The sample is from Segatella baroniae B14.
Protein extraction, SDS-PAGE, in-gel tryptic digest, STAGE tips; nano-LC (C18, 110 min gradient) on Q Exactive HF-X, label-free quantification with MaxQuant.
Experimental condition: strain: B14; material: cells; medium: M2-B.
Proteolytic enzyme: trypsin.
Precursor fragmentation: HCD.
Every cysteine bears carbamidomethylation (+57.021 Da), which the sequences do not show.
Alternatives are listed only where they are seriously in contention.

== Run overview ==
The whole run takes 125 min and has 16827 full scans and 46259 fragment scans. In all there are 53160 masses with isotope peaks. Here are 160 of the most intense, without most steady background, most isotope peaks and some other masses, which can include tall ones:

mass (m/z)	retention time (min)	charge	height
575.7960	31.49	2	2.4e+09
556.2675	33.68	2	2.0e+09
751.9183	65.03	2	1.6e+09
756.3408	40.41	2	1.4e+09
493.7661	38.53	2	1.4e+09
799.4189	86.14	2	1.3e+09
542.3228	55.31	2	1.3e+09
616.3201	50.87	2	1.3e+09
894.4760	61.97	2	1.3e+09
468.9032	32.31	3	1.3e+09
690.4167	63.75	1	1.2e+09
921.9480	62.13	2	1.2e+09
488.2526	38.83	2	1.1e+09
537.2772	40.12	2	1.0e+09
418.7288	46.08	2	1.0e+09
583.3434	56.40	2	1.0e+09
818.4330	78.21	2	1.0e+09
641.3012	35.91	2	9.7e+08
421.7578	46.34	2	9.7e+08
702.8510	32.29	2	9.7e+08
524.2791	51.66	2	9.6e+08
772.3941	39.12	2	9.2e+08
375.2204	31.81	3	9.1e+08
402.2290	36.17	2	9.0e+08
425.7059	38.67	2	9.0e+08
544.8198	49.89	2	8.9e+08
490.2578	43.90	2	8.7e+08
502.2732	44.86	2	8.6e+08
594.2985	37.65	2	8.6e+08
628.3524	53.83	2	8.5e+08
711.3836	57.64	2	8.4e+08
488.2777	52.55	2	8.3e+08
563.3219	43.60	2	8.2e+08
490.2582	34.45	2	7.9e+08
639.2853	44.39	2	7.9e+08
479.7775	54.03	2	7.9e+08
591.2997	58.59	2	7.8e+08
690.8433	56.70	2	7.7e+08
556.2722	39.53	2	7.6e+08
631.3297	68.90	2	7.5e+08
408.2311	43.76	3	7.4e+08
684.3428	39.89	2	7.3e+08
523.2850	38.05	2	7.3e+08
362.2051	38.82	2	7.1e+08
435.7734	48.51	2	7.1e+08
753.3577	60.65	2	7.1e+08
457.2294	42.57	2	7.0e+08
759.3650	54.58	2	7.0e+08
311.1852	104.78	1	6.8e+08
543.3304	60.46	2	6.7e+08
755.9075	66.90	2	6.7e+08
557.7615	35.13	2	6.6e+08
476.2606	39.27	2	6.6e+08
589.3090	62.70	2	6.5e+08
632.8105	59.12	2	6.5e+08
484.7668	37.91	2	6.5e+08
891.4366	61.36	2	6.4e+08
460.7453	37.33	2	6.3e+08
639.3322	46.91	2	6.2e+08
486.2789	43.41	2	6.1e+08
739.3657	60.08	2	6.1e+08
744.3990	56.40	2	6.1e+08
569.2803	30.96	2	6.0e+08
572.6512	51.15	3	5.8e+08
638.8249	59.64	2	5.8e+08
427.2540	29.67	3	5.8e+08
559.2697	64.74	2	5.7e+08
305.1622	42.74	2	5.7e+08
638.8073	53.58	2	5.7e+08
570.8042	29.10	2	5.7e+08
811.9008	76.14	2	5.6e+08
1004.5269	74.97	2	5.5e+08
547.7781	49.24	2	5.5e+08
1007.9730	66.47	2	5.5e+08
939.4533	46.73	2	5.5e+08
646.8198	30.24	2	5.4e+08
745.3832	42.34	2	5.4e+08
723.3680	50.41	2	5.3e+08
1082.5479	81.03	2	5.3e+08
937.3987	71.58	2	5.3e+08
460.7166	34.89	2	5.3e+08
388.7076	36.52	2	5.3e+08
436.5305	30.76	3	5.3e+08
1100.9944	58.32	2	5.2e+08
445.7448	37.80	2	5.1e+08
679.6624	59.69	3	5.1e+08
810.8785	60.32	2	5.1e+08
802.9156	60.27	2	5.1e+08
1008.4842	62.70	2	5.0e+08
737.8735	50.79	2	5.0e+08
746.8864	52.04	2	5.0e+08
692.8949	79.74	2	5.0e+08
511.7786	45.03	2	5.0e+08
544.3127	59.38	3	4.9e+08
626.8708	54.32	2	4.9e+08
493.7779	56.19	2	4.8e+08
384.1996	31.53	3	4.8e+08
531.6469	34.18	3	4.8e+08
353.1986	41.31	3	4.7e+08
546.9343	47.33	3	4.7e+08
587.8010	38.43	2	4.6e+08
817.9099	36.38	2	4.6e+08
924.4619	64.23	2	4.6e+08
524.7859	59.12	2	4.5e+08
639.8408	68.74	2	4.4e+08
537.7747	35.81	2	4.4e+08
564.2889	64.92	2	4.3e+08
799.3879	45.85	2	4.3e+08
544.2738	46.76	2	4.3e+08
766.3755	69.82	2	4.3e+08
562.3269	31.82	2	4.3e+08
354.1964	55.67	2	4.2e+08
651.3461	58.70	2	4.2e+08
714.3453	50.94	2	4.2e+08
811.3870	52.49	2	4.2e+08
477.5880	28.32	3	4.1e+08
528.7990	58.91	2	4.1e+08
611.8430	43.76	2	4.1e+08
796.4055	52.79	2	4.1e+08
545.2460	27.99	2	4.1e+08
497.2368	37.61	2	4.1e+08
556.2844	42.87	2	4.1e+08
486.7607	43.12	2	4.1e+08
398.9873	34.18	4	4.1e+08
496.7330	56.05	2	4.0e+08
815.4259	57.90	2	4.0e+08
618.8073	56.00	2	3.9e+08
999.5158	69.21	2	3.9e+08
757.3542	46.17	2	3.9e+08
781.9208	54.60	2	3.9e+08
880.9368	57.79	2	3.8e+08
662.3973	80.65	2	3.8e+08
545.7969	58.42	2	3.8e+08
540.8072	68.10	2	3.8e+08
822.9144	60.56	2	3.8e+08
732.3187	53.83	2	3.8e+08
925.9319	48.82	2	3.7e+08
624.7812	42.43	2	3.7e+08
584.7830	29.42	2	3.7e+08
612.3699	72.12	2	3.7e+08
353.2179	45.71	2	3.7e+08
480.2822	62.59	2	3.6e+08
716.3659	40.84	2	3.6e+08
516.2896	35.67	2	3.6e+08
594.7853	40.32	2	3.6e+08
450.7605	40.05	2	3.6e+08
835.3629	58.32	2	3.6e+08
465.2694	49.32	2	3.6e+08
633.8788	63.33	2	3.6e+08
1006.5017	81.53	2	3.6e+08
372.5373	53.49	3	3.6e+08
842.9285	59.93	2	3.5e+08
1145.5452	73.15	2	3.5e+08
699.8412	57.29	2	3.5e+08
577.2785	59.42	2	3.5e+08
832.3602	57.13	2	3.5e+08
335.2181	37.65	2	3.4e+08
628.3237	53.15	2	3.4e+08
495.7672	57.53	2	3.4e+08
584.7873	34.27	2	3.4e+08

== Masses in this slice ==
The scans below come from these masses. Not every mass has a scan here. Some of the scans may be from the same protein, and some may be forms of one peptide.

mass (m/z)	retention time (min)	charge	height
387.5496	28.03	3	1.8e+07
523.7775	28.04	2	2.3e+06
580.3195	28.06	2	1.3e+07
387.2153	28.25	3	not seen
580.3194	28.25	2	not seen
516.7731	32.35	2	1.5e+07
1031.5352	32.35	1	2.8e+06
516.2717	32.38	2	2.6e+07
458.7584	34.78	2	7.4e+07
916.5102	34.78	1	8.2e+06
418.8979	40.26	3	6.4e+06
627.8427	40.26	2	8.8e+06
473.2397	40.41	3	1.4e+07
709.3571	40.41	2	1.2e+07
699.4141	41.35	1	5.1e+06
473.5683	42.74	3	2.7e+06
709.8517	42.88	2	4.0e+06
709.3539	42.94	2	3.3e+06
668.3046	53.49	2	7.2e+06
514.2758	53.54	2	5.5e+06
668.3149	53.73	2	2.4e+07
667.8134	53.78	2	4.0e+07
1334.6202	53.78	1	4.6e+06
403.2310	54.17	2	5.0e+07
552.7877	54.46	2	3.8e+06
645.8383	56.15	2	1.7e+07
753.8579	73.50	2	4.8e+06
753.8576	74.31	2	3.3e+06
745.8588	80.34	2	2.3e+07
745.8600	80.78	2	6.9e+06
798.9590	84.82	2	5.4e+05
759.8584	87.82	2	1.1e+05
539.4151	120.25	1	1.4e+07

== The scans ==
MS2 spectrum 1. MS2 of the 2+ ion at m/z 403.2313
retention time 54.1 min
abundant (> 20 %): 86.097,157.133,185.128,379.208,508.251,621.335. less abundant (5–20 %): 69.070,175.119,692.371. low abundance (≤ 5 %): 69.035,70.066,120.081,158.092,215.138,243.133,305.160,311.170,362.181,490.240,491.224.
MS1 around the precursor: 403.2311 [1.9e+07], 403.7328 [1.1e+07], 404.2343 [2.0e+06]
Identified fragments:
* 175.119 = y1 +R
* 379.208 = y3 +GF
* 508.251 = y4 +E
* 621.335 = y5 +I
* 311.170 = y5^2
* 692.371 = y6 +A
* 185.128 = b2 +IA
* 158.092 = y1-NH3
* 305.160 = y2-NH3
* 362.181 = y3-NH3
* 490.240 = y4-H2O
* 491.224 = y4-NH3
* 157.133 = a2
* 215.138 = int(IE-CO)
* 243.133 = int(IE)
* 86.097 = L/I immonium
* 120.081 = F immonium
Candidates:
#1 IAIEGFR - very strong, 99%

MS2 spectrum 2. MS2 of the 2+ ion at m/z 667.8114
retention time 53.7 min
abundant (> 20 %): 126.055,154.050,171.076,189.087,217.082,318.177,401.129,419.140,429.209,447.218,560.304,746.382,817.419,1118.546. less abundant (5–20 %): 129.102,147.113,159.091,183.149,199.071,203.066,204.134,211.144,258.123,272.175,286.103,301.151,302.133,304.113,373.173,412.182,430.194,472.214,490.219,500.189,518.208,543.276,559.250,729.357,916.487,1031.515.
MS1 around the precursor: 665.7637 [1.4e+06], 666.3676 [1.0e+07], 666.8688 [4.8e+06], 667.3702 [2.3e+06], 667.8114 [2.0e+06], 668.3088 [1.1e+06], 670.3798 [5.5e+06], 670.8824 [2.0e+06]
Identified fragments:
* 147.113 = y1 +K
* 204.134 = y2 +G
* 318.177 = y3 +N
* 447.218 = y4 +E
* 560.304 = y5 +I
* 746.382 = y6 +W
* 817.419 = y7 +A
* 916.487 = y8 +V
* 1031.515 = y9 +D
* 1118.546 = y10 +S
* 217.082 = b2 +SE
* 304.113 = b3 +S
* 419.140 = b4 +D
* 518.208 = b5 +V
* 129.102 = y1-H2O
* 301.151 = y3-NH3
* 429.209 = y4-H2O
* 430.194 = y4-NH3
* 543.276 = y5-NH3
* 729.357 = y6-NH3
* 199.071 = b2-H2O
* 286.103 = b3-H2O
* 401.129 = b4-H2O
* 189.087 = a2
* 203.066 = int(SD)
* 258.123 = int(AW)
* 302.133 = int(SDV)
* 373.173 = int(SDVA)
* 159.091 = W immonium
Candidates:
#1 SESDVAWIENGK - very strong, 99%

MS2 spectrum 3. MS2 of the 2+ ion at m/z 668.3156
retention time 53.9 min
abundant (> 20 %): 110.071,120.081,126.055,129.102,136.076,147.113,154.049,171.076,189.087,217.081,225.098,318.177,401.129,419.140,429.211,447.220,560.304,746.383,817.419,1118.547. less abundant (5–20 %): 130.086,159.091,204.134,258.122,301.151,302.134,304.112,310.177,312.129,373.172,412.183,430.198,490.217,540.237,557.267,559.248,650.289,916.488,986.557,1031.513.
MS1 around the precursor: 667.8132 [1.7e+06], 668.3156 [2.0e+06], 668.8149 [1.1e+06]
Identified fragments:
* 147.113 = y1 +K
* 204.134 = y2 +G
* 318.177 = y3 +N
* 447.220 = y4 +E
* 560.304 = y5 +I
* 746.383 = y6 +W
* 817.419 = y7 +A
* 916.488 = y8 +V
* 1031.513 = y9 +D
* 1118.547 = y10 +S
* 217.081 = b2 +SE
* 304.112 = b3 +S
* 419.140 = b4 +D
* 129.102 = y1-H2O
* 130.086 = y1-NH3
* 301.151 = y3-NH3
* 429.211 = y4-H2O
* 401.129 = b4-H2O
* 189.087 = a2
* 258.122 = int(AW)
* 302.134 = int(SDV)
* 373.172 = int(SDVA)
* 159.091 = W immonium
Candidates:
#1 SESDVAWIENGK as its M+1 isotope - very strong, 99%

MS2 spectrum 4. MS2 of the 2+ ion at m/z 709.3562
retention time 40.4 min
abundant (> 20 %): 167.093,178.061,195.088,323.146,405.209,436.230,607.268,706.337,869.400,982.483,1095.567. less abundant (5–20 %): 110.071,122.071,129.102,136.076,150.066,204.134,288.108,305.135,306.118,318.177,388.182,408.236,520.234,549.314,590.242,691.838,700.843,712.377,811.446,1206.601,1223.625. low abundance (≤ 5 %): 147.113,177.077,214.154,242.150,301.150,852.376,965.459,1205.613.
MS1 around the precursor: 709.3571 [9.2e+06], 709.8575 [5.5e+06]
Identified fragments:
* 147.113 = y1 +K
* 204.134 = y2 +G
* 318.177 = y3 +N
* 405.209 = y4 +S
* 520.234 = y5 +D
* 607.268 = y6 +S
* 706.337 = y7 +V
* 869.400 = y8 +Y
* 982.483 = y9 +L
* 1095.567 = y10 +I
* 1223.625 = y11 +Q
* 195.088 = b2 +GH
* 323.146 = b3 +Q
* 436.230 = b4 +I
* 549.314 = b5 +L
* 712.377 = b6 +Y
* 811.446 = b7 +V
* 129.102 = y1-H2O
* 301.150 = y3-NH3
* 388.182 = y4-NH3
* 590.242 = y6-NH3
* 852.376 = y8-NH3
* 965.459 = y9-NH3
* 1205.613 = y11-H2O
* 1206.601 = y11-NH3
* 177.077 = b2-H2O
* 305.135 = b3-H2O
* 306.118 = b3-NH3
* 167.093 = a2
* 408.236 = a4
* 700.843 = prec-NH3^2
* 214.154 = int(QI-CO)
* 242.150 = int(QI)
* 110.071 = H immonium
* 136.076 = Y immonium
Candidates:
#1 GHQILYVSDSNGK - very strong, 99%

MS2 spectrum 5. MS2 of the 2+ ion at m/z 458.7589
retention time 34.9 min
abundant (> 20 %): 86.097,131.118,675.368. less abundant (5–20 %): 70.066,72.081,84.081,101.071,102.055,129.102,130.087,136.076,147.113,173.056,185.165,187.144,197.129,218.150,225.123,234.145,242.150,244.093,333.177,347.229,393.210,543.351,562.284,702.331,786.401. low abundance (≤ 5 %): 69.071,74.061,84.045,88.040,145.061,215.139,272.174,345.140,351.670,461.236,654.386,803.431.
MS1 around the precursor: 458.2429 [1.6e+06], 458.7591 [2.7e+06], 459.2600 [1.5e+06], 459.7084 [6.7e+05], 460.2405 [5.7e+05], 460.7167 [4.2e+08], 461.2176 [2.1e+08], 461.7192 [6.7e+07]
Identified fragments:
* 147.113 = y1 +K
* 218.150 = y2 +A
* 333.177 = y3 +D
* 461.236 = y4 +Q
* 562.284 = y5 +T
* 675.368 = y6 +L
* 803.431 = y7 +Q
* 242.150 = b2 +IQ
* 129.102 = y1-H2O
* 130.087 = y1-NH3
* 786.401 = y7-NH3
* 393.210 = y7-H2O^2
* 225.123 = b2-NH3
* 187.144 = int(LT-CO)
* 197.129 = int(LT-H2O)
* 215.139 = int(LT)
* 244.093 = int(QD)
* 345.140 = int(TQD)
* 74.061 = T immonium
* 84.045 = Q-NH3 immonium
* 84.081 = K-NH3 immonium
* 86.097 = L/I immonium
* 88.040 = D immonium
* 101.071 = Q immonium
Candidates:
#1 IQLTQDAK - very strong, 99%

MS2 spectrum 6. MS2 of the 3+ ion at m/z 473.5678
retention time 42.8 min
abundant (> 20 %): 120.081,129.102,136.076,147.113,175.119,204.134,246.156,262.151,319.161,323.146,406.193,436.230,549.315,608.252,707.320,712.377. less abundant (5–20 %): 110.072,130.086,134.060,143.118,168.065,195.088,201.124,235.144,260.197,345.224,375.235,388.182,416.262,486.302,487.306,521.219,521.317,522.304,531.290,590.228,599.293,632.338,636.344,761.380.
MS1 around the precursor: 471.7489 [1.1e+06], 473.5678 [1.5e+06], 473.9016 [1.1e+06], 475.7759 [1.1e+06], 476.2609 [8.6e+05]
Relative to scan 4, this peptide measures about 0.98 Da heavier. The peaks in common include that scan's b2, b3, b4, b5, b6, y1 and y2. Shifted by that mass: scan 4's y3 to 319.161, y4 to 406.193, y5 to 521.219, y6 to 608.252, y7 to 707.320.
Identified fragments:
* 147.113 = y1 +K
* 204.134 = y2 +G
* 319.161 = y3 +N[Deamidated]
* 406.193 = y4 +S
* 521.219 = y5 +D
* 608.252 = y6 +S
* 707.320 = y7 +V
* 195.088 = b2 +GH
* 323.146 = b3 +Q
* 436.230 = b4 +I
* 549.315 = b5 +L
* 712.377 = b6 +Y
* 129.102 = y1-H2O
* 130.086 = y1-NH3
* 388.182 = y4-H2O
* 521.317 = a5
* 110.072 = H immonium
* 136.076 = Y immonium
Candidates:
#1 GHQILYVSDSN[Deamidated]GK - very strong, 99%

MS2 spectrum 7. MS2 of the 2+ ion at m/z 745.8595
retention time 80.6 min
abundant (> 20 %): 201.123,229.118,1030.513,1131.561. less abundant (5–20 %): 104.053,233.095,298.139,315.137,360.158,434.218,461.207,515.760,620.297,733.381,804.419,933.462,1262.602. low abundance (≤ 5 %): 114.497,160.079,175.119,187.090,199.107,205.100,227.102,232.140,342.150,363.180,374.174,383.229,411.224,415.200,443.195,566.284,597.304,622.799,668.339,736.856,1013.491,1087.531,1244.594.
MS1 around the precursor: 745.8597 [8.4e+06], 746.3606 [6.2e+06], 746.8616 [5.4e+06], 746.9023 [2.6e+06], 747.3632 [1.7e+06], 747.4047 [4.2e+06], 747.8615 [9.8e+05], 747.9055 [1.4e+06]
Identified fragments:
* 175.119 = y1 +R
* 232.140 = y2 +G
* 363.180 = y3 +M
* 434.218 = y4 +A
* 620.297 = y5 +W
* 733.381 = y6 +L
* 804.419 = y7 +A
* 933.462 = y8 +E
* 1030.513 = y9 +P
* 515.760 = y9^2
* 1131.561 = y10 +T
* 566.284 = y10^2
* 1262.602 = y11 +M
* 229.118 = b2 +DL
* 360.158 = b3 +M
* 461.207 = b4 +T
* 1013.491 = y9-NH3
* 1244.594 = y11-H2O
* 622.799 = y11-H2O^2
* 342.150 = b3-H2O
* 443.195 = b4-H2O
* 201.123 = a2
* 736.856 = prec-H2O^2
* 199.107 = int(TP)
* 205.100 = int(MT-CO)
* 227.102 = int(PE)
* 233.095 = int(MT)
* 298.139 = int(PEA)
* 411.224 = int(PEAL)
* 597.304 = int(PEALW)
* 668.339 = int(PEALWA)
* 104.053 = M immonium
Candidates:
#1 DLMTPEALWAMGR - very strong, 99%

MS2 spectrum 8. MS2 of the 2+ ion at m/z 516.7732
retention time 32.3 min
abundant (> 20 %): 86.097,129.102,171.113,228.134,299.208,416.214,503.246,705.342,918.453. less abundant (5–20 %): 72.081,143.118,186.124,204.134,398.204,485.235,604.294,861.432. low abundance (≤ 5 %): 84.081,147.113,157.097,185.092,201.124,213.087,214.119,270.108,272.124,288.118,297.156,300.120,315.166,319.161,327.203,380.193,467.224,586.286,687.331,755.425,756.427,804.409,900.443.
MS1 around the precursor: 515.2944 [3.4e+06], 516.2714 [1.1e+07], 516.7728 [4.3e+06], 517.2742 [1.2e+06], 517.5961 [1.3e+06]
Identified fragments:
* 147.113 = y1 +K
* 204.134 = y2 +G
* 319.161 = y3 +D
* 416.214 = y4 +P
* 503.246 = y5 +S
* 604.294 = y6 +T
* 705.342 = y7 +T
* 804.409 = y8 +V
* 861.432 = y9 +G
* 918.453 = y10 +G
* 171.113 = b2 +IG
* 228.134 = b3 +G
* 327.203 = b4 +V
* 129.102 = y1-H2O
* 186.124 = y2-H2O
* 398.204 = y4-H2O
* 485.235 = y5-H2O
* 586.286 = y6-H2O
* 687.331 = y7-H2O
* 900.443 = y10-H2O
* 143.118 = a2
* 299.208 = a4
* 157.097 = int(GV)
* 185.092 = int(SP)
* 201.124 = int(VT)
* 213.087 = int(PD)
* 214.119 = int(GGV)
* 270.108 = int(PDG)
* 300.120 = int(SPD)
* 315.166 = int(GGVT)
* 72.081 = V immonium
* 84.081 = K-NH3 immonium
* 86.097 = L/I immonium
Candidates:
#1 IGGVTTSPDGK as its M+1 isotope - very strong, 99%

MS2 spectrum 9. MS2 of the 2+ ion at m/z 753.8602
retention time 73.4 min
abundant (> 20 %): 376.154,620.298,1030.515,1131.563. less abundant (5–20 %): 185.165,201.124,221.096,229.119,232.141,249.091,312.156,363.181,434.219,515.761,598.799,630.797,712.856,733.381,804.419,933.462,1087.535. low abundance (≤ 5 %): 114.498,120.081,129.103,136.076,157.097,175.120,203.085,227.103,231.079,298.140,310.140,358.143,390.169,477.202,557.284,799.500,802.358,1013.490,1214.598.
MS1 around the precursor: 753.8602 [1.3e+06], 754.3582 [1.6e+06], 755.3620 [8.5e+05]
Against scan 7, the neutral mass is about 16.00 Da heavier. Shared peaks include that scan's y4, y5, y6, y7, y8, y9, y9^2 and y10. Moved by the same mass: scan 7's b3 to 376.154, b4 to 477.202.
Identified fragments:
* 175.120 = y1 +R
* 232.141 = y2 +G
* 363.181 = y3 +M
* 434.219 = y4 +A
* 620.298 = y5 +W
* 733.381 = y6 +L
* 804.419 = y7 +A
* 933.462 = y8 +E
* 1030.515 = y9 +P
* 515.761 = y9^2
* 1131.563 = y10 +T
* 229.119 = b2 +DL
* 376.154 = b3 +M[Oxidation]
* 477.202 = b4 +T
* 1013.490 = y9-NH3
* 557.284 = y10-H2O^2
* 1214.598 = y11-CH4SO
* 630.797 = y11-H2O^2
* 312.156 = b3-CH4SO
* 358.143 = b3-H2O
* 201.124 = a2
* 203.085 = int(AM)
* 221.096 = int(M[Oxidation]T-CO)
* 227.103 = int(PE)
* 231.079 = int(M[Oxidation]T-H2O)
* 249.091 = int(M[Oxidation]T)
* 298.140 = int(PEA)
Candidates:
#1 DLM[Oxidation]TPEALWAMGR - very strong, 99%

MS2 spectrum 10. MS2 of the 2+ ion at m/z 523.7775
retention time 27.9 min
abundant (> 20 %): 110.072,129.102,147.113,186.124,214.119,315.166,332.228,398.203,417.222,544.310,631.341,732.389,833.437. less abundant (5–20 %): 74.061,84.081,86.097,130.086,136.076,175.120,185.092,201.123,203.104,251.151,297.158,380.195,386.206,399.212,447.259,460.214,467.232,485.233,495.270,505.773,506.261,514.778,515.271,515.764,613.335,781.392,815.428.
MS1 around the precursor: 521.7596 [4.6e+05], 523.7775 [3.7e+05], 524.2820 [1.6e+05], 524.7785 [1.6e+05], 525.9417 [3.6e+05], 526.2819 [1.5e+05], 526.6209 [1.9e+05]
Identified fragments:
* 147.113 = y1 +K
* 332.228 = y3 +GK
* 447.259 = y4 +D
* 544.310 = y5 +P
* 631.341 = y6 +S
* 732.389 = y7 +T
* 833.437 = y8 +T
* 417.222 = y8^2
* 495.270 = y10^2 +GV
* 214.119 = b3 +GGV
* 315.166 = b4 +T
* 129.102 = y1-H2O
* 130.086 = y1-NH3
* 613.335 = y6-H2O
* 815.428 = y8-H2O
* 297.158 = b4-H2O
* 398.203 = b5-H2O
* 485.233 = b6-H2O
* 186.124 = a3
* 514.778 = prec-H2O^2
* 185.092 = int(SP)
* 201.123 = int(VT)
* 203.104 = int(TT)
* 74.061 = T immonium
* 84.081 = K-NH3 immonium
Candidates:
#1 GGVTTSPDGKK - very strong, 99%

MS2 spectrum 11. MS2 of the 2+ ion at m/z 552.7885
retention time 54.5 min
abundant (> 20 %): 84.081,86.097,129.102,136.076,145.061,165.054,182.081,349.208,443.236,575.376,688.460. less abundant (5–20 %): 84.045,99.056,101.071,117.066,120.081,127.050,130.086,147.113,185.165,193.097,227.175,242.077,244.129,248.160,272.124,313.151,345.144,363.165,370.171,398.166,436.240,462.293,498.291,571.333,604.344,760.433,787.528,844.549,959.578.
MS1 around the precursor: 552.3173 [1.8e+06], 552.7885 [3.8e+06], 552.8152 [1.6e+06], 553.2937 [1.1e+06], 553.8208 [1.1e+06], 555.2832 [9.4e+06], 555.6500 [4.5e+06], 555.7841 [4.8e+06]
Identified fragments:
* 182.081 = y1 +Y
* 345.144 = y2 +Y
* 604.344 = b5
* 760.433 = b7 +VG
* 363.165 = int(AYQ)
* 84.045 = Q-NH3 immonium
* 84.081 = K-NH3 immonium
* 86.097 = L/I immonium
* 101.071 = Q immonium
* 136.076 = Y immonium
Candidates:
#1 KIAYQVGYY - moderate, 65%
#2 something unlisted - very weak, 35%

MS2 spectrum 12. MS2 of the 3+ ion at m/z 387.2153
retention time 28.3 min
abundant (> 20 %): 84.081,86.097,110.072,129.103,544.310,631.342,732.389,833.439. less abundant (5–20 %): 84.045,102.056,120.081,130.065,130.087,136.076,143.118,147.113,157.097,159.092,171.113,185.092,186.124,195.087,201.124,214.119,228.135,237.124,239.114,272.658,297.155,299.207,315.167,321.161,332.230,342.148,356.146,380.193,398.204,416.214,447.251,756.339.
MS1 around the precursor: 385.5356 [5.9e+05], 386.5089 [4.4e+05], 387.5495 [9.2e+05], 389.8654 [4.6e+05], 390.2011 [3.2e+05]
Compared with scan 10, the neutral mass is about 113.08 Da heavier. The peaks in common include that scan's y1, y3, y5, y6, y7 and y8.
Identified fragments:
* 147.113 = y1 +K
* 332.230 = y3 +GK
* 544.310 = y5 +PD
* 272.658 = y5^2
* 631.342 = y6 +S
* 732.389 = y7 +T
* 833.439 = y8 +T
* 171.113 = b2 +IG
* 228.135 = b3 +G
* 129.103 = y1-H2O
* 130.087 = y1-NH3
* 143.118 = a2
* 157.097 = int(GV)
* 185.092 = int(SP)
* 186.124 = int(GK)
* 201.124 = int(VT)
* 214.119 = int(GGV)
* 315.167 = int(GGVT)
* 398.204 = int(PDGK)
* 84.081 = K-NH3 immonium
* 86.097 = L/I immonium
Candidates:
#1 IGGVTTSPDGKK - very strong, 99%

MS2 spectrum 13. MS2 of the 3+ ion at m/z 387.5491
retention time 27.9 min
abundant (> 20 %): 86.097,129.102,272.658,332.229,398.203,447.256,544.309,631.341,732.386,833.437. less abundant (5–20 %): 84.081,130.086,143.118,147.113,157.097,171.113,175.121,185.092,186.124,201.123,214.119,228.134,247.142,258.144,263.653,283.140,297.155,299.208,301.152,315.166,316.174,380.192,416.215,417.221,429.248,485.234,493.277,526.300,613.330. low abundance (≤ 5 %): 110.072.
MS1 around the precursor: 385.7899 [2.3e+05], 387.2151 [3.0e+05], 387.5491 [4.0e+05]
Identified fragments:
* 147.113 = y1 +K
* 332.229 = y3 +GK
* 447.256 = y4 +D
* 544.309 = y5 +P
* 272.658 = y5^2
* 631.341 = y6 +S
* 316.174 = y6^2
* 732.386 = y7 +T
* 833.437 = y8 +T
* 417.221 = y8^2
* 171.113 = b2 +IG
* 228.134 = b3 +G
* 129.102 = y1-H2O
* 130.086 = y1-NH3
* 429.248 = y4-H2O
* 526.300 = y5-H2O
* 263.653 = y5-H2O^2
* 613.330 = y6-H2O
* 143.118 = a2
* 157.097 = int(GV)
* 185.092 = int(SP)
* 186.124 = int(GK)
* 201.123 = int(VT)
* 214.119 = int(GGV)
* 258.144 = int(GVT)
* 301.152 = int(DGK)
* 315.166 = int(GGVT)
* 398.203 = int(PDGK)
* 84.081 = K-NH3 immonium
* 86.097 = L/I immonium
Candidates:
#1 IGGVTTSPDGKK as its M+1 isotope - very strong, 99%

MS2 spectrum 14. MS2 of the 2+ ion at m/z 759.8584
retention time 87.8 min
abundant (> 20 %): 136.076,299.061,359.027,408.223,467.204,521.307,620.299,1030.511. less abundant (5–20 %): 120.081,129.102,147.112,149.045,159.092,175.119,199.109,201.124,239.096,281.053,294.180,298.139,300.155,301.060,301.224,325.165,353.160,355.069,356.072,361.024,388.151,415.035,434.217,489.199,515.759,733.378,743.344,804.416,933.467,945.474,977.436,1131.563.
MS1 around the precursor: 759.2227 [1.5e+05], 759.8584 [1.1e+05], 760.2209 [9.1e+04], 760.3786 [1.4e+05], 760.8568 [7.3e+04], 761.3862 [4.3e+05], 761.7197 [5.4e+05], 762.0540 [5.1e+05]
Relative to scan 7, this peptide measures about 28.00 Da heavier. Shared peaks include scan 7's y4, y5, y6, y7, y8, y9, y9^2 and y10. Shifted by that mass: scan 7's b3 to 388.151, b4 to 489.199.
Identified fragments:
* 175.119 = y1 +R
* 434.217 = y4 +AMG
* 620.299 = y5 +W
* 733.378 = y6 +L
* 804.416 = y7 +A
* 933.467 = y8 +E
* 1030.511 = y9 +P
* 515.759 = y9^2
* 1131.563 = y10 +T
* 388.151 = b3 +[Formyl]-DLM
* 489.199 = b4 +T
* 298.139 = int(PEA)
* 159.092 = W immonium
Candidates:
#1 [Formyl]-DLMTPEALWAMGR - strong, 85%
#2 something unlisted - very weak, 15%

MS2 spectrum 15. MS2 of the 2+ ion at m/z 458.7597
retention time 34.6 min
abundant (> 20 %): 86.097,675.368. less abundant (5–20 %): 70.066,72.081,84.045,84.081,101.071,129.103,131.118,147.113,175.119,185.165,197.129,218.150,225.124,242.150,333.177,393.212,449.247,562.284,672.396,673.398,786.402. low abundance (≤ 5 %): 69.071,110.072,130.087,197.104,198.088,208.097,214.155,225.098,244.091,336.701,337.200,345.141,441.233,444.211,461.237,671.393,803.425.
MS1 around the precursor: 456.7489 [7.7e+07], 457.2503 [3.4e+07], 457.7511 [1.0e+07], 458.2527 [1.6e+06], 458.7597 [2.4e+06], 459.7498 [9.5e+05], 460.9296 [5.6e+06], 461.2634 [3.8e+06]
Same precursor as scan 5 and at about the same time. Recurring here: scan 5's b2, y1, y2, y3, y4, y5, y6 and y7.
Identified fragments:
* 147.113 = y1 +K
* 218.150 = y2 +A
* 333.177 = y3 +D
* 461.237 = y4 +Q
* 562.284 = y5 +T
* 675.368 = y6 +L
* 803.425 = y7 +Q
* 242.150 = b2 +IQ
* 129.103 = y1-H2O
* 130.087 = y1-NH3
* 444.211 = y4-NH3
* 786.402 = y7-NH3
* 393.212 = y7-H2O^2
* 225.124 = b2-NH3
* 214.155 = a2
* 244.091 = int(QD)
* 345.141 = int(TQD)
* 84.045 = Q-NH3 immonium
* 84.081 = K-NH3 immonium
* 86.097 = L/I immonium
* 101.071 = Q immonium
Candidates:
#1 IQLTQDAK - very strong, 99%

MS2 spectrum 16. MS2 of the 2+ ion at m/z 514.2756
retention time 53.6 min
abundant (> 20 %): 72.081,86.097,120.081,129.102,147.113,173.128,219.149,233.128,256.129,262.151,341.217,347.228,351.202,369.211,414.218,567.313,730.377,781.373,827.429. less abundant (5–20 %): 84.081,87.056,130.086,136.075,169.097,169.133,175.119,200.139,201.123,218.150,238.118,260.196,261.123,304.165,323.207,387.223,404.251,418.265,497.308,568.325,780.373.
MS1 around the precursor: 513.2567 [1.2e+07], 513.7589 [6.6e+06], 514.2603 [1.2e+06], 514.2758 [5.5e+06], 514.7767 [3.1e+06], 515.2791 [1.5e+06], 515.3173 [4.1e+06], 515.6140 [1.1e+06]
Identified fragments:
* 147.113 = y1 +K
* 260.196 = y2 +I
* 347.228 = y3 +S
* 404.251 = y4 +G
* 567.313 = y5 +Y
* 730.377 = y6 +Y
* 827.429 = y7 +P
* 414.218 = y7^2
* 201.123 = b2 +SI
* 129.102 = y1-H2O
* 130.086 = y1-NH3
* 387.223 = y4-NH3
* 173.128 = a2
* 233.128 = int(PY-CO)
* 261.123 = int(PY)
* 84.081 = K-NH3 immonium
* 86.097 = L/I immonium
* 136.075 = Y immonium
Candidates:
#1 SIPYYGSIK - very strong, 99%

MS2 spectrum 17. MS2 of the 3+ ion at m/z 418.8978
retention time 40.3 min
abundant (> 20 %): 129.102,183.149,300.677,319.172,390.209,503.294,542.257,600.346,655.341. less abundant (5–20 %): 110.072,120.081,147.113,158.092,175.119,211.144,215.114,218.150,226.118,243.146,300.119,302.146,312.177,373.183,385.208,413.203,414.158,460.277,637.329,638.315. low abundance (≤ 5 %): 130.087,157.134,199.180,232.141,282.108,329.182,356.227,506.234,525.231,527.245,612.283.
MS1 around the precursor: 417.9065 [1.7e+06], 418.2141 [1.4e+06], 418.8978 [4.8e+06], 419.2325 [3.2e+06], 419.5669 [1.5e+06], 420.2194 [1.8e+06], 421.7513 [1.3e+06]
Identified fragments:
* 175.119 = y1 +R
* 232.141 = y2 +G
* 319.172 = y3 +S
* 390.209 = y4 +A
* 503.294 = y5 +L
* 600.346 = y6 +P
* 300.677 = y6^2
* 243.146 = b2 +KN
* 542.257 = b5 +PSD
* 655.341 = b6 +L
* 158.092 = y1-NH3
* 215.114 = y2-NH3
* 302.146 = y3-NH3
* 373.183 = y4-NH3
* 226.118 = b2-NH3
* 525.231 = b5-NH3
* 637.329 = b6-H2O
* 638.315 = b6-NH3
* 183.149 = int(LP-CO)
* 211.144 = int(LP)
* 282.108 = int(PSD-H2O)
* 300.119 = int(PSD)
* 329.182 = int(LASG)
* 413.203 = int(PSDL)
Candidates:
#1 KNPSDLPLASGR - very strong, 99%

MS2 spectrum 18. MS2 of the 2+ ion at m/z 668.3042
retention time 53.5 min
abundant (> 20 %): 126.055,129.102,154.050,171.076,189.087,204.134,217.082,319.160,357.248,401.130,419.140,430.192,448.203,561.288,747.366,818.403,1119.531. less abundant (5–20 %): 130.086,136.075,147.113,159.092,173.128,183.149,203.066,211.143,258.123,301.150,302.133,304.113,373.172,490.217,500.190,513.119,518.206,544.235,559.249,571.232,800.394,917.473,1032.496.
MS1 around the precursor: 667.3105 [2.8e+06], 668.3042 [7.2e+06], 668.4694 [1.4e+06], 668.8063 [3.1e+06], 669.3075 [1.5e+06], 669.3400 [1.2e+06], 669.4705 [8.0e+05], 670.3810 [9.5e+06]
Compared with scan 2, the neutral mass is about 0.99 Da heavier. Recurring here: that scan's b2, b3, b4, b5, y1 and y2. Shifted by that mass: scan 2's y3 to 319.160, y4 to 448.203, y5 to 561.288, y6 to 747.366, y7 to 818.403.
Identified fragments:
* 147.113 = y1 +K
* 204.134 = y2 +G
* 319.160 = y3 +N[Deamidated]
* 448.203 = y4 +E
* 561.288 = y5 +I
* 747.366 = y6 +W
* 818.403 = y7 +A
* 917.473 = y8 +V
* 1032.496 = y9 +D
* 1119.531 = y10 +S
* 217.082 = b2 +SE
* 304.113 = b3 +S
* 419.140 = b4 +D
* 518.206 = b5 +V
* 129.102 = y1-H2O
* 130.086 = y1-NH3
* 301.150 = y3-H2O
* 302.133 = y3-NH3
* 430.192 = y4-H2O
* 800.394 = y7-H2O
* 401.130 = b4-H2O
* 571.232 = b6-H2O
* 189.087 = a2
* 490.217 = a5
* 203.066 = int(SD)
* 258.123 = int(AW)
* 373.172 = int(SDVA)
* 159.092 = W immonium
Candidates:
#1 SESDVAWIEN[Deamidated]GK - very strong, 99%

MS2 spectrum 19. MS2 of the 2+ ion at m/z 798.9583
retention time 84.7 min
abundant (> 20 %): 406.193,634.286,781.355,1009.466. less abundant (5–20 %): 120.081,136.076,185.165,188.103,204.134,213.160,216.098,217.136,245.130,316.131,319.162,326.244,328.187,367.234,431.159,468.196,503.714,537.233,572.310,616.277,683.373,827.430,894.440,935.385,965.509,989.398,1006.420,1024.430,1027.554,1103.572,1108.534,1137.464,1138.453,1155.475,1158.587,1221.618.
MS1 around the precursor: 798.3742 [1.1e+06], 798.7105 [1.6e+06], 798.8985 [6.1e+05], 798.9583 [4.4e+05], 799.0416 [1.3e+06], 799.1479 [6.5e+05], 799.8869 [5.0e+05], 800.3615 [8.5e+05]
Identified fragments:
* 827.430 = y7
* 1027.554 = y9 +SI
* 1158.587 = y10 +M
* 213.160 = b2 +VL
* 326.244 = b3 +L
* 185.165 = a2
* 136.076 = Y immonium
Candidates:
#1 VLLIMSIPYYGSIK - strong, 85%
#2 something unlisted - very weak, 15%

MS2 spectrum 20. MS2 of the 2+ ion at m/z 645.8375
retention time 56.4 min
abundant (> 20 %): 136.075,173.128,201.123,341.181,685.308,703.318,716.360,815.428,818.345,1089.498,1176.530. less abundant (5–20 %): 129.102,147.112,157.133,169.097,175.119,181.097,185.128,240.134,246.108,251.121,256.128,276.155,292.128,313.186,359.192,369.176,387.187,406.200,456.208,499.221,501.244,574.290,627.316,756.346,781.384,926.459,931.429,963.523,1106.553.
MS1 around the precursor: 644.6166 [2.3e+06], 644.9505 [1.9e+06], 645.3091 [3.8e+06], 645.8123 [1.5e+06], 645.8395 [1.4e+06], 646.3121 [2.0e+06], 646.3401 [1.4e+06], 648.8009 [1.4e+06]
Identified fragments:
* 147.112 = y1 +K
* 716.360 = y6
* 815.428 = y7 +V
* 1106.553 = y9 +YQ
* 185.128 = b2 +IA
* 129.102 = y1-H2O
* 926.459 = y8-NH3
* 157.133 = a2
* 136.075 = Y immonium
Candidates:
#1 IAYQVGYYSVK - strong, 90%

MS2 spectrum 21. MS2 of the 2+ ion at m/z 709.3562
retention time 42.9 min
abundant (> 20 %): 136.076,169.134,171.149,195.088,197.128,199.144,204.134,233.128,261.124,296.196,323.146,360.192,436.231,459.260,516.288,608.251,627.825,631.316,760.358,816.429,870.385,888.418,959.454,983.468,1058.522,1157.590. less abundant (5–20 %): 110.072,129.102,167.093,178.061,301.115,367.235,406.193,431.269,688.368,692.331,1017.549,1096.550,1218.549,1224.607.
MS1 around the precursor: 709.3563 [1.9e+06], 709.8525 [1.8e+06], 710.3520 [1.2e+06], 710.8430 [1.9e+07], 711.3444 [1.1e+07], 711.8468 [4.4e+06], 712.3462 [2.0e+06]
The same precursor as scan 4, but 2 min later. The peaks in common include scan 4's b2, b3, b4 and y2.
Identified fragments:
* 204.134 = y2 +GK
* 195.088 = b2 +GH
* 323.146 = b3 +Q
* 436.231 = b4 +I
* 129.102 = y1-H2O
* 167.093 = a2
* 110.072 = H immonium
* 136.076 = Y immonium
Candidates:
#1 GHQILYVSDSNGK - strong, 90%

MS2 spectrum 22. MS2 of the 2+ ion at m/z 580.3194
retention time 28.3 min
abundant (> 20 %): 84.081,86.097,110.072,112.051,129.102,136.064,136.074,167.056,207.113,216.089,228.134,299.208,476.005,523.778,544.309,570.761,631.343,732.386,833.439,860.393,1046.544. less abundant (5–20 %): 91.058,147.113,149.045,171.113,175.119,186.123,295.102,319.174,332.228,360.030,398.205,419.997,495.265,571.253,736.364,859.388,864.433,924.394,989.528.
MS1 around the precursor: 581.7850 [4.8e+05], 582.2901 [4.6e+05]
The same neutral mass as scan 12, at another charge and at about the same time. The peaks in common include that scan's b2, b3, y1, y3, y5, y6, y7 and y8.
Identified fragments:
* 147.113 = y1 +K
* 332.228 = y3 +GK
* 544.309 = y5 +PD
* 631.343 = y6 +S
* 732.386 = y7 +T
* 833.439 = y8 +T
* 989.528 = y10 +GV
* 495.265 = y10^2
* 1046.544 = y11 +G
* 523.778 = y11^2
* 171.113 = b2 +IG
* 228.134 = b3 +G
* 129.102 = y1-H2O
* 398.205 = int(PDGK)
* 84.081 = K-NH3 immonium
* 86.097 = L/I immonium
Candidates:
#1 IGGVTTSPDGKK - very strong, 99%

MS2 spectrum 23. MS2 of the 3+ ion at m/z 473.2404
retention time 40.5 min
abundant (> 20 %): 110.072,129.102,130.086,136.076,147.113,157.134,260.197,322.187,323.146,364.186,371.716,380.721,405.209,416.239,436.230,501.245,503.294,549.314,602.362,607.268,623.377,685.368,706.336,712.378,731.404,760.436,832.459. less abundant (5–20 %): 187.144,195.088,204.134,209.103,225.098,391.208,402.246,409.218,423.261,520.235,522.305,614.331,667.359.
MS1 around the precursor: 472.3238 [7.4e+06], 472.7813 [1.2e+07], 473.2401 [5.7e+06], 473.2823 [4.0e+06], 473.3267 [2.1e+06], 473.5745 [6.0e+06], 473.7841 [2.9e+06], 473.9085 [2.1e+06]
The same neutral mass as scan 4, in a different charge state and at about the same time. The peaks in common include scan 4's b5, b6, y1, y2, y4, y5, y6 and y7.
Identified fragments:
* 147.113 = y1 +K
* 204.134 = y2 +G
* 405.209 = y4 +SN
* 520.235 = y5 +D
* 607.268 = y6 +S
* 706.336 = y7 +V
* 195.088 = b2 +GH
* 323.146 = b3 +Q
* 436.230 = b4 +I
* 549.314 = b5 +L
* 712.378 = b6 +Y
* 129.102 = y1-H2O
* 130.086 = y1-NH3
* 110.072 = H immonium
* 136.076 = Y immonium
Candidates:
#1 GHQILYVSDSNGK - very strong, 99%
Probably co-isolated: LAHSIYLK [z=2] - y2 260.197, b3 322.187, b4 409.218, y3 423.261, b5 522.305, y5 623.377, b6 685.368, y6 760.436

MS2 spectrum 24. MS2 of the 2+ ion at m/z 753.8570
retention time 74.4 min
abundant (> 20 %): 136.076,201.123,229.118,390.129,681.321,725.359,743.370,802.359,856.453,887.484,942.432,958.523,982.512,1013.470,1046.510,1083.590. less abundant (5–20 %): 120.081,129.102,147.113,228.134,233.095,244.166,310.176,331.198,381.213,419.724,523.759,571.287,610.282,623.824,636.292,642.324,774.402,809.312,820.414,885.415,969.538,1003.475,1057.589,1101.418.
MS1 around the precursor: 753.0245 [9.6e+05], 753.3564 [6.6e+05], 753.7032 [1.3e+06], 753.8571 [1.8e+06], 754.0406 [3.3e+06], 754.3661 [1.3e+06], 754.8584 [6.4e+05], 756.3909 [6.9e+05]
Relative to scan 7, the neutral mass is about 15.99 Da heavier. Shared peaks include scan 7's b2. Moved by the same mass, divided by the ion's charge: scan 7's y5 to 636.292, y7 to 820.414, y9 to 1046.510, y9^2 to 523.759.
Identified fragments:
* 636.292 = y5
* 820.414 = y7 +AL
* 1046.510 = y9 +PE
* 523.759 = y9^2
* 229.118 = b2 +DL
* 982.512 = y9-CH4SO
* 201.123 = a2
Candidates:
#1 DLMTPEALWAM[Oxidation]GR - strong, 90%
Probably co-isolated: KNDNVATILNYAGGFANDAYK [z=3] - y1 147.113, y2 310.176, y3 381.213, b5 571.287, y5 610.282, b6 642.324, y6 681.321, b7 743.370, b8 856.453, y8 885.415, y9 942.432, b9 969.538, y10 1013.470

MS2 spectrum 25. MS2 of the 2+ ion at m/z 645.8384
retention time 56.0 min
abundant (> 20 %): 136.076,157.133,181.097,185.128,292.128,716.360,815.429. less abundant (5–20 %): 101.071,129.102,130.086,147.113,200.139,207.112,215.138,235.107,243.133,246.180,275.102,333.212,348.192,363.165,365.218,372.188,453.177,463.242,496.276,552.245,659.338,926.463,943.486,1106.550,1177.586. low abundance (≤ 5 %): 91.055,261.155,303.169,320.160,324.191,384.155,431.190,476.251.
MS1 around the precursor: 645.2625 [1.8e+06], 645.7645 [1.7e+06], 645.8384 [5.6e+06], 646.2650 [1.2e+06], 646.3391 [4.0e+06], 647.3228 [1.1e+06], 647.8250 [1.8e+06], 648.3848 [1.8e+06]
Same precursor as scan 20 and at about the same time. The peaks in common include that scan's b2, y1, y6, y7 and y9.
Identified fragments:
* 147.113 = y1 +K
* 246.180 = y2 +V
* 333.212 = y3 +S
* 496.276 = y4 +Y
* 659.338 = y5 +Y
* 716.360 = y6 +G
* 815.429 = y7 +V
* 943.486 = y8 +Q
* 1106.550 = y9 +Y
* 1177.586 = y10 +A
* 185.128 = b2 +IA
* 348.192 = b3 +Y
* 476.251 = b4 +Q
* 129.102 = y1-H2O
* 130.086 = y1-NH3
* 926.463 = y8-NH3
* 463.242 = y8-H2O^2
* 157.133 = a2
* 207.112 = int(AY-CO)
* 235.107 = int(AY)
* 292.128 = int(YQ)
* 320.160 = int(VGY)
* 363.165 = int(AYQ)
* 384.155 = int(GYY)
* 101.071 = Q immonium
* 136.076 = Y immonium
Candidates:
#1 IAYQVGYYSVK - very strong, 99%

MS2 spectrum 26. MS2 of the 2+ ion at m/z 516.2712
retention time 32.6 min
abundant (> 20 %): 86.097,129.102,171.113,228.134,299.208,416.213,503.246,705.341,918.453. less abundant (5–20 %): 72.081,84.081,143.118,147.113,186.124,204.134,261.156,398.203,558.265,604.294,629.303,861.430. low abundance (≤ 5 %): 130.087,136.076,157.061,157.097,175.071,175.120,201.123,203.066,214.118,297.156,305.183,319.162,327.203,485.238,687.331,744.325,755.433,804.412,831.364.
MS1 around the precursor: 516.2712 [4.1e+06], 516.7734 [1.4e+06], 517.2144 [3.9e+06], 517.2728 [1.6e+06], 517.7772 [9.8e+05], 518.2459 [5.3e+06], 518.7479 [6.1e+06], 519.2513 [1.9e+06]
Relative to scan 12, the neutral mass is about 128.10 Da lighter. The peaks in common include that scan's b2, b3 and y1. Shifted by that mass: that scan's y3 to 204.134 (y2 here), y5 to 416.213 (y4 here), y6 to 503.246 (y5 here), y7 to 604.294 (y6 here), y8 to 705.341 (y7 here).
Identified fragments:
* 147.113 = y1 +K
* 204.134 = y2 +G
* 319.162 = y3 +D
* 416.213 = y4 +P
* 503.246 = y5 +S
* 604.294 = y6 +T
* 705.341 = y7 +T
* 804.412 = y8 +V
* 861.430 = y9 +G
* 918.453 = y10 +G
* 171.113 = b2 +IG
* 228.134 = b3 +G
* 327.203 = b4 +V
* 129.102 = y1-H2O
* 130.087 = y1-NH3
* 186.124 = y2-H2O
* 398.203 = y4-H2O
* 485.238 = y5-H2O
* 687.331 = y7-H2O
* 143.118 = a2
* 299.208 = a4
* 157.097 = int(GV)
* 201.123 = int(VT)
* 214.118 = int(GGV)
* 72.081 = V immonium
* 84.081 = K-NH3 immonium
* 86.097 = L/I immonium
Candidates:
#1 IGGVTTSPDGK - very strong, 99%

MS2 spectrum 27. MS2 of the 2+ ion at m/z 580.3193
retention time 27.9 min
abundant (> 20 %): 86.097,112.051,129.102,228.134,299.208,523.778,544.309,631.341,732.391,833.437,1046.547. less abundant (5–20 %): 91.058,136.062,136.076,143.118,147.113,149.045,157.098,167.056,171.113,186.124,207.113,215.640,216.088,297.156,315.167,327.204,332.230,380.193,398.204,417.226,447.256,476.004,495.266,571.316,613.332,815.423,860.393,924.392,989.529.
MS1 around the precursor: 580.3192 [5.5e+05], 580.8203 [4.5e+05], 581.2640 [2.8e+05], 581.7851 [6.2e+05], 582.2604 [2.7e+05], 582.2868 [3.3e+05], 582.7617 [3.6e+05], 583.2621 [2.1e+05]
The same neutral mass as scan 12, at another charge and at about the same time. The peaks in common include that scan's b2, b3, y1, y3, y5, y6, y7 and y8.
Identified fragments:
* 147.113 = y1 +K
* 332.230 = y3 +GK
* 447.256 = y4 +D
* 544.309 = y5 +P
* 631.341 = y6 +S
* 732.391 = y7 +T
* 833.437 = y8 +T
* 417.226 = y8^2
* 989.529 = y10 +GV
* 495.266 = y10^2
* 1046.547 = y11 +G
* 523.778 = y11^2
* 171.113 = b2 +IG
* 228.134 = b3 +G
* 327.204 = b4 +V
* 129.102 = y1-H2O
* 613.332 = y6-H2O
* 815.423 = y8-H2O
* 143.118 = a2
* 299.208 = a4
* 571.316 = prec-H2O^2
* 157.098 = int(GV)
* 186.124 = int(GK)
* 315.167 = int(GGVT)
* 398.204 = int(PDGK)
* 86.097 = L/I immonium
Candidates:
#1 IGGVTTSPDGKK - very strong, 99%

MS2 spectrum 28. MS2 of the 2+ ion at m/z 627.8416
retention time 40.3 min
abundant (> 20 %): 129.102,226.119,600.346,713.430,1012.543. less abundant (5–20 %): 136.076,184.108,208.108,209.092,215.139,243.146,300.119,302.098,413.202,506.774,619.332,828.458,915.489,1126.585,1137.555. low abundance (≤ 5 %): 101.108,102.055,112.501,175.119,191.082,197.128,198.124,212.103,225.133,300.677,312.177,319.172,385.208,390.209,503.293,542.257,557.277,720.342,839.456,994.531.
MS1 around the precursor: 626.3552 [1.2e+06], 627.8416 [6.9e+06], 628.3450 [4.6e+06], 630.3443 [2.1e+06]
The same neutral mass as scan 17, in a different charge state and at about the same time. The peaks in common include scan 17's b2, b5, y1, y3, y4, y5, y6 and y6^2.
Identified fragments:
* 175.119 = y1 +R
* 319.172 = y3 +SG
* 390.209 = y4 +A
* 503.293 = y5 +L
* 600.346 = y6 +P
* 300.677 = y6^2
* 713.430 = y7 +L
* 828.458 = y8 +D
* 915.489 = y9 +S
* 1012.543 = y10 +P
* 506.774 = y10^2
* 1126.585 = y11 +N
* 243.146 = b2 +KN
* 542.257 = b5 +PSD
* 994.531 = y10-H2O
* 225.133 = b2-H2O
* 226.119 = b2-NH3
* 101.108 = a1
* 619.332 = prec-NH3^2
* 184.108 = int(NP-CO)
* 212.103 = int(NP)
* 300.119 = int(PSD)
* 413.202 = int(PSDL)
Candidates:
#1 KNPSDLPLASGR - very strong, 99%

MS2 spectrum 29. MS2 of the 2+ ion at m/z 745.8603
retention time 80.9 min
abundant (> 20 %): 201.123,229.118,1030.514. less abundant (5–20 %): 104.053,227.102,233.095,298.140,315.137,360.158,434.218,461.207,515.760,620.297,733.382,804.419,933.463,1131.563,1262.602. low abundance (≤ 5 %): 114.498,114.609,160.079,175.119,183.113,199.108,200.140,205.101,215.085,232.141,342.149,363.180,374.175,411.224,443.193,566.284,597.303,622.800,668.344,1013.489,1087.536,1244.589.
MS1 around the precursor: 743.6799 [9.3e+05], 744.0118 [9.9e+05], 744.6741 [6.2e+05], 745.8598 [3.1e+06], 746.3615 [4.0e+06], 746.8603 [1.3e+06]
Same precursor as scan 7 and at about the same time. Recurring here: that scan's y6, y7, y8, y9, y9^2, y10, y10^2 and y11.
Identified fragments:
* 175.119 = y1 +R
* 232.141 = y2 +G
* 363.180 = y3 +M
* 434.218 = y4 +A
* 620.297 = y5 +W
* 733.382 = y6 +L
* 804.419 = y7 +A
* 933.463 = y8 +E
* 1030.514 = y9 +P
* 515.760 = y9^2
* 1131.563 = y10 +T
* 566.284 = y10^2
* 1262.602 = y11 +M
* 229.118 = b2 +DL
* 360.158 = b3 +M
* 461.207 = b4 +T
* 1013.489 = y9-NH3
* 1244.589 = y11-H2O
* 622.800 = y11-H2O^2
* 342.149 = b3-H2O
* 443.193 = b4-H2O
* 201.123 = a2
* 199.108 = int(TP)
* 205.101 = int(MT-CO)
* 215.085 = int(MT-H2O)
* 227.102 = int(PE)
* 233.095 = int(MT)
* 298.140 = int(PEA)
* 411.224 = int(PEAL)
* 597.303 = int(PEALW)
* 668.344 = int(PEALWA)
* 104.053 = M immonium
Candidates:
#1 DLMTPEALWAMGR - very strong, 99%

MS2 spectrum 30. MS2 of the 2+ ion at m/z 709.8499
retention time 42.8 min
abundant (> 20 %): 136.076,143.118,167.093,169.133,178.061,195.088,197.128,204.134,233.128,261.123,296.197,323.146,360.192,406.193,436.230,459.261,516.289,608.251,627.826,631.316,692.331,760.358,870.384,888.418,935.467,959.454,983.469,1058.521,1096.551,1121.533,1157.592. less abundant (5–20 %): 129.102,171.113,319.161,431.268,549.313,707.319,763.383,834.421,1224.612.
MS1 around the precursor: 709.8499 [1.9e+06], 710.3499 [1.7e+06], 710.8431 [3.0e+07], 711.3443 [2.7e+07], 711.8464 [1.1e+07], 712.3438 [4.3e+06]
Same neutral mass as scan 6, at another charge and at about the same time. Recurring here: scan 6's b3, b4, b5, y2, y3, y4, y6 and y7.
Identified fragments:
* 204.134 = y2 +GK
* 319.161 = y3 +N[Deamidated]
* 406.193 = y4 +S
* 608.251 = y6 +SD
* 707.319 = y7 +V
* 870.384 = y8 +Y
* 983.469 = y9 +L
* 1096.551 = y10 +I
* 1224.612 = y11 +Q
* 195.088 = b2 +GH
* 323.146 = b3 +Q
* 436.230 = b4 +I
* 549.313 = b5 +L
* 129.102 = y1-H2O
* 167.093 = a2
* 136.076 = Y immonium
Candidates:
#1 GHQILYVSDSN[Deamidated]GK - very strong, 99%

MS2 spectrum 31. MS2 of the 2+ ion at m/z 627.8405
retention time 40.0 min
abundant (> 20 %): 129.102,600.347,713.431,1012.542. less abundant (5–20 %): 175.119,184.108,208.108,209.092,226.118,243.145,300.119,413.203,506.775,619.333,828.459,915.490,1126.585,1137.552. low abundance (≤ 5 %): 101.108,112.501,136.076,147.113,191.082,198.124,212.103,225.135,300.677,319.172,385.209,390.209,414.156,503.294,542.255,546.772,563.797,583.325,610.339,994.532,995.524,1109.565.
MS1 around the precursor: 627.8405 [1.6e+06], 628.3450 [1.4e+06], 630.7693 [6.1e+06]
Same precursor as scan 28 and at about the same time. The peaks in common include scan 28's y6, y6^2, y7, y8, y9, y10, y10^2 and y11.
Identified fragments:
* 175.119 = y1 +R
* 319.172 = y3 +SG
* 390.209 = y4 +A
* 503.294 = y5 +L
* 600.347 = y6 +P
* 300.677 = y6^2
* 713.431 = y7 +L
* 828.459 = y8 +D
* 915.490 = y9 +S
* 1012.542 = y10 +P
* 506.775 = y10^2
* 1126.585 = y11 +N
* 563.797 = y11^2
* 243.145 = b2 +KN
* 542.255 = b5 +PSD
* 583.325 = y6-NH3
* 994.532 = y10-H2O
* 995.524 = y10-NH3
* 1109.565 = y11-NH3
* 225.135 = b2-H2O
* 226.118 = b2-NH3
* 101.108 = a1
* 619.333 = prec-NH3^2
* 184.108 = int(NP-CO)
* 212.103 = int(NP)
* 300.119 = int(PSD)
* 413.203 = int(PSDL)
Candidates:
#1 KNPSDLPLASGR - very strong, 99%

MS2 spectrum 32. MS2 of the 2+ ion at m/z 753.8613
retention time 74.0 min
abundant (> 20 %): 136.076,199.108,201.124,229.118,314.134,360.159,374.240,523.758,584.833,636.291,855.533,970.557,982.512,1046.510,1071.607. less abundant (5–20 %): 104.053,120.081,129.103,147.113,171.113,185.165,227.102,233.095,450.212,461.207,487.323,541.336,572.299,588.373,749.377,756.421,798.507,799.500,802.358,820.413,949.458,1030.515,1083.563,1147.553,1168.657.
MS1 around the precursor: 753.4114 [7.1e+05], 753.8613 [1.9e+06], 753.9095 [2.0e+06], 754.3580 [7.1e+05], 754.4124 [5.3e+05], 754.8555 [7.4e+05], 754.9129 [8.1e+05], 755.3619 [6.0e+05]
The same precursor as scan 24 and at about the same time. The peaks in common include scan 24's b2, y5, y7, y9 and y9^2.
Identified fragments:
* 450.212 = y4
* 636.291 = y5 +W
* 749.377 = y6 +L
* 820.413 = y7 +A
* 949.458 = y8 +E
* 1046.510 = y9 +P
* 523.758 = y9^2
* 1147.553 = y10 +T
* 229.118 = b2 +DL
* 360.159 = b3 +M
* 461.207 = b4 +T
* 982.512 = y9-CH4SO
* 1083.563 = y10-CH4SO
* 201.124 = a2
* 104.053 = M immonium
Candidates:
#1 DLMTPEALWAM[Oxidation]GR - strong, 90%

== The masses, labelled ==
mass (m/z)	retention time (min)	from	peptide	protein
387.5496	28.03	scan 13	IGGVTTSPDGKK as its M+1 isotope	Prolyl oligopeptidase family protein (D8DWZ4)
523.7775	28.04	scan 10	GGVTTSPDGKK	Prolyl oligopeptidase family protein (D8DWZ4)
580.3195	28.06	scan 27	IGGVTTSPDGKK	Prolyl oligopeptidase family protein (D8DWZ4)
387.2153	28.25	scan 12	IGGVTTSPDGKK	Prolyl oligopeptidase family protein (D8DWZ4)
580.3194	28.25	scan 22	IGGVTTSPDGKK	Prolyl oligopeptidase family protein (D8DWZ4)
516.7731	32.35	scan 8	IGGVTTSPDGK as its M+1 isotope	Prolyl oligopeptidase family protein (D8DWZ4)
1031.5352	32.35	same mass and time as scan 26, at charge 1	IGGVTTSPDGK	Prolyl oligopeptidase family protein (D8DWZ4)
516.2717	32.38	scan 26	IGGVTTSPDGK	Prolyl oligopeptidase family protein (D8DWZ4)
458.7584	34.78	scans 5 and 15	IQLTQDAK	Prolyl oligopeptidase family protein (D8DWZ4)
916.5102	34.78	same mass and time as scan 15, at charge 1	IQLTQDAK	Prolyl oligopeptidase family protein (D8DWZ4)
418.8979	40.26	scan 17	KNPSDLPLASGR	Prolyl oligopeptidase family protein (D8DWZ4)
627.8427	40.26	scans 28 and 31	KNPSDLPLASGR	Prolyl oligopeptidase family protein (D8DWZ4)
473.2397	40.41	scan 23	GHQILYVSDSNGK	Prolyl oligopeptidase family protein (D8DWZ4)
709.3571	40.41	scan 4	GHQILYVSDSNGK	Prolyl oligopeptidase family protein (D8DWZ4)
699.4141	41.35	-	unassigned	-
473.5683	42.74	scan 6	GHQILYVSDSN[Deamidated]GK	Prolyl oligopeptidase family protein (D8DWZ4)
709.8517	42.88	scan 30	GHQILYVSDSN[Deamidated]GK	Prolyl oligopeptidase family protein (D8DWZ4)
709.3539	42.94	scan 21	GHQILYVSDSNGK	Prolyl oligopeptidase family protein (D8DWZ4)
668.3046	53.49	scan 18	SESDVAWIEN[Deamidated]GK	Prolyl oligopeptidase family protein (D8DWZ4)
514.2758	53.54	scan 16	SIPYYGSIK	Prolyl oligopeptidase family protein (D8DWZ4)
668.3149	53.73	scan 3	SESDVAWIENGK as its M+1 isotope	Prolyl oligopeptidase family protein (D8DWZ4)
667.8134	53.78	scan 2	SESDVAWIENGK	Prolyl oligopeptidase family protein (D8DWZ4)
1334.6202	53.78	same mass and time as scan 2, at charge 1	SESDVAWIENGK	Prolyl oligopeptidase family protein (D8DWZ4)
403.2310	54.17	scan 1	IAIEGFR	Prolyl oligopeptidase family protein (D8DWZ4)
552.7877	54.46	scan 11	KIAYQVGYY (uncertain)	Prolyl oligopeptidase family protein (D8DWZ4), if the peptide is right
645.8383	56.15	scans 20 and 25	IAYQVGYYSVK	Prolyl oligopeptidase family protein (D8DWZ4)
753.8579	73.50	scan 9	DLM[Oxidation]TPEALWAMGR	Prolyl oligopeptidase family protein (D8DWZ4)
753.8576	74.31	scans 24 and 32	DLMTPEALWAM[Oxidation]GR	Prolyl oligopeptidase family protein (D8DWZ4)
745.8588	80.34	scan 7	DLMTPEALWAMGR	Prolyl oligopeptidase family protein (D8DWZ4)
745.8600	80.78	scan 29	DLMTPEALWAMGR	Prolyl oligopeptidase family protein (D8DWZ4)
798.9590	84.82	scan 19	VLLIMSIPYYGSIK	Prolyl oligopeptidase family protein (D8DWZ4)
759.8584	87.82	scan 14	[Formyl]-DLMTPEALWAMGR	Prolyl oligopeptidase family protein (D8DWZ4)
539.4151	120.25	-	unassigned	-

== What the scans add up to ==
- Scans 1, 2, 3, 4, 5, 6, 7, 8, 9, 10, 12, 13, 14, 15, 16, 17, 18, 19, 20, 21, 22, 23, 24, 25, 26, 27, 28, 29, 30, 31 and 32: 12 peptides of Prolyl oligopeptidase family protein (PBR_2222, D8DWZ4, Segatella baroniae). These scans cover residues 12-47, 51-63, 66-85, 113-119 and 127-152 of its 695 residues. Scan 11 may belong here too.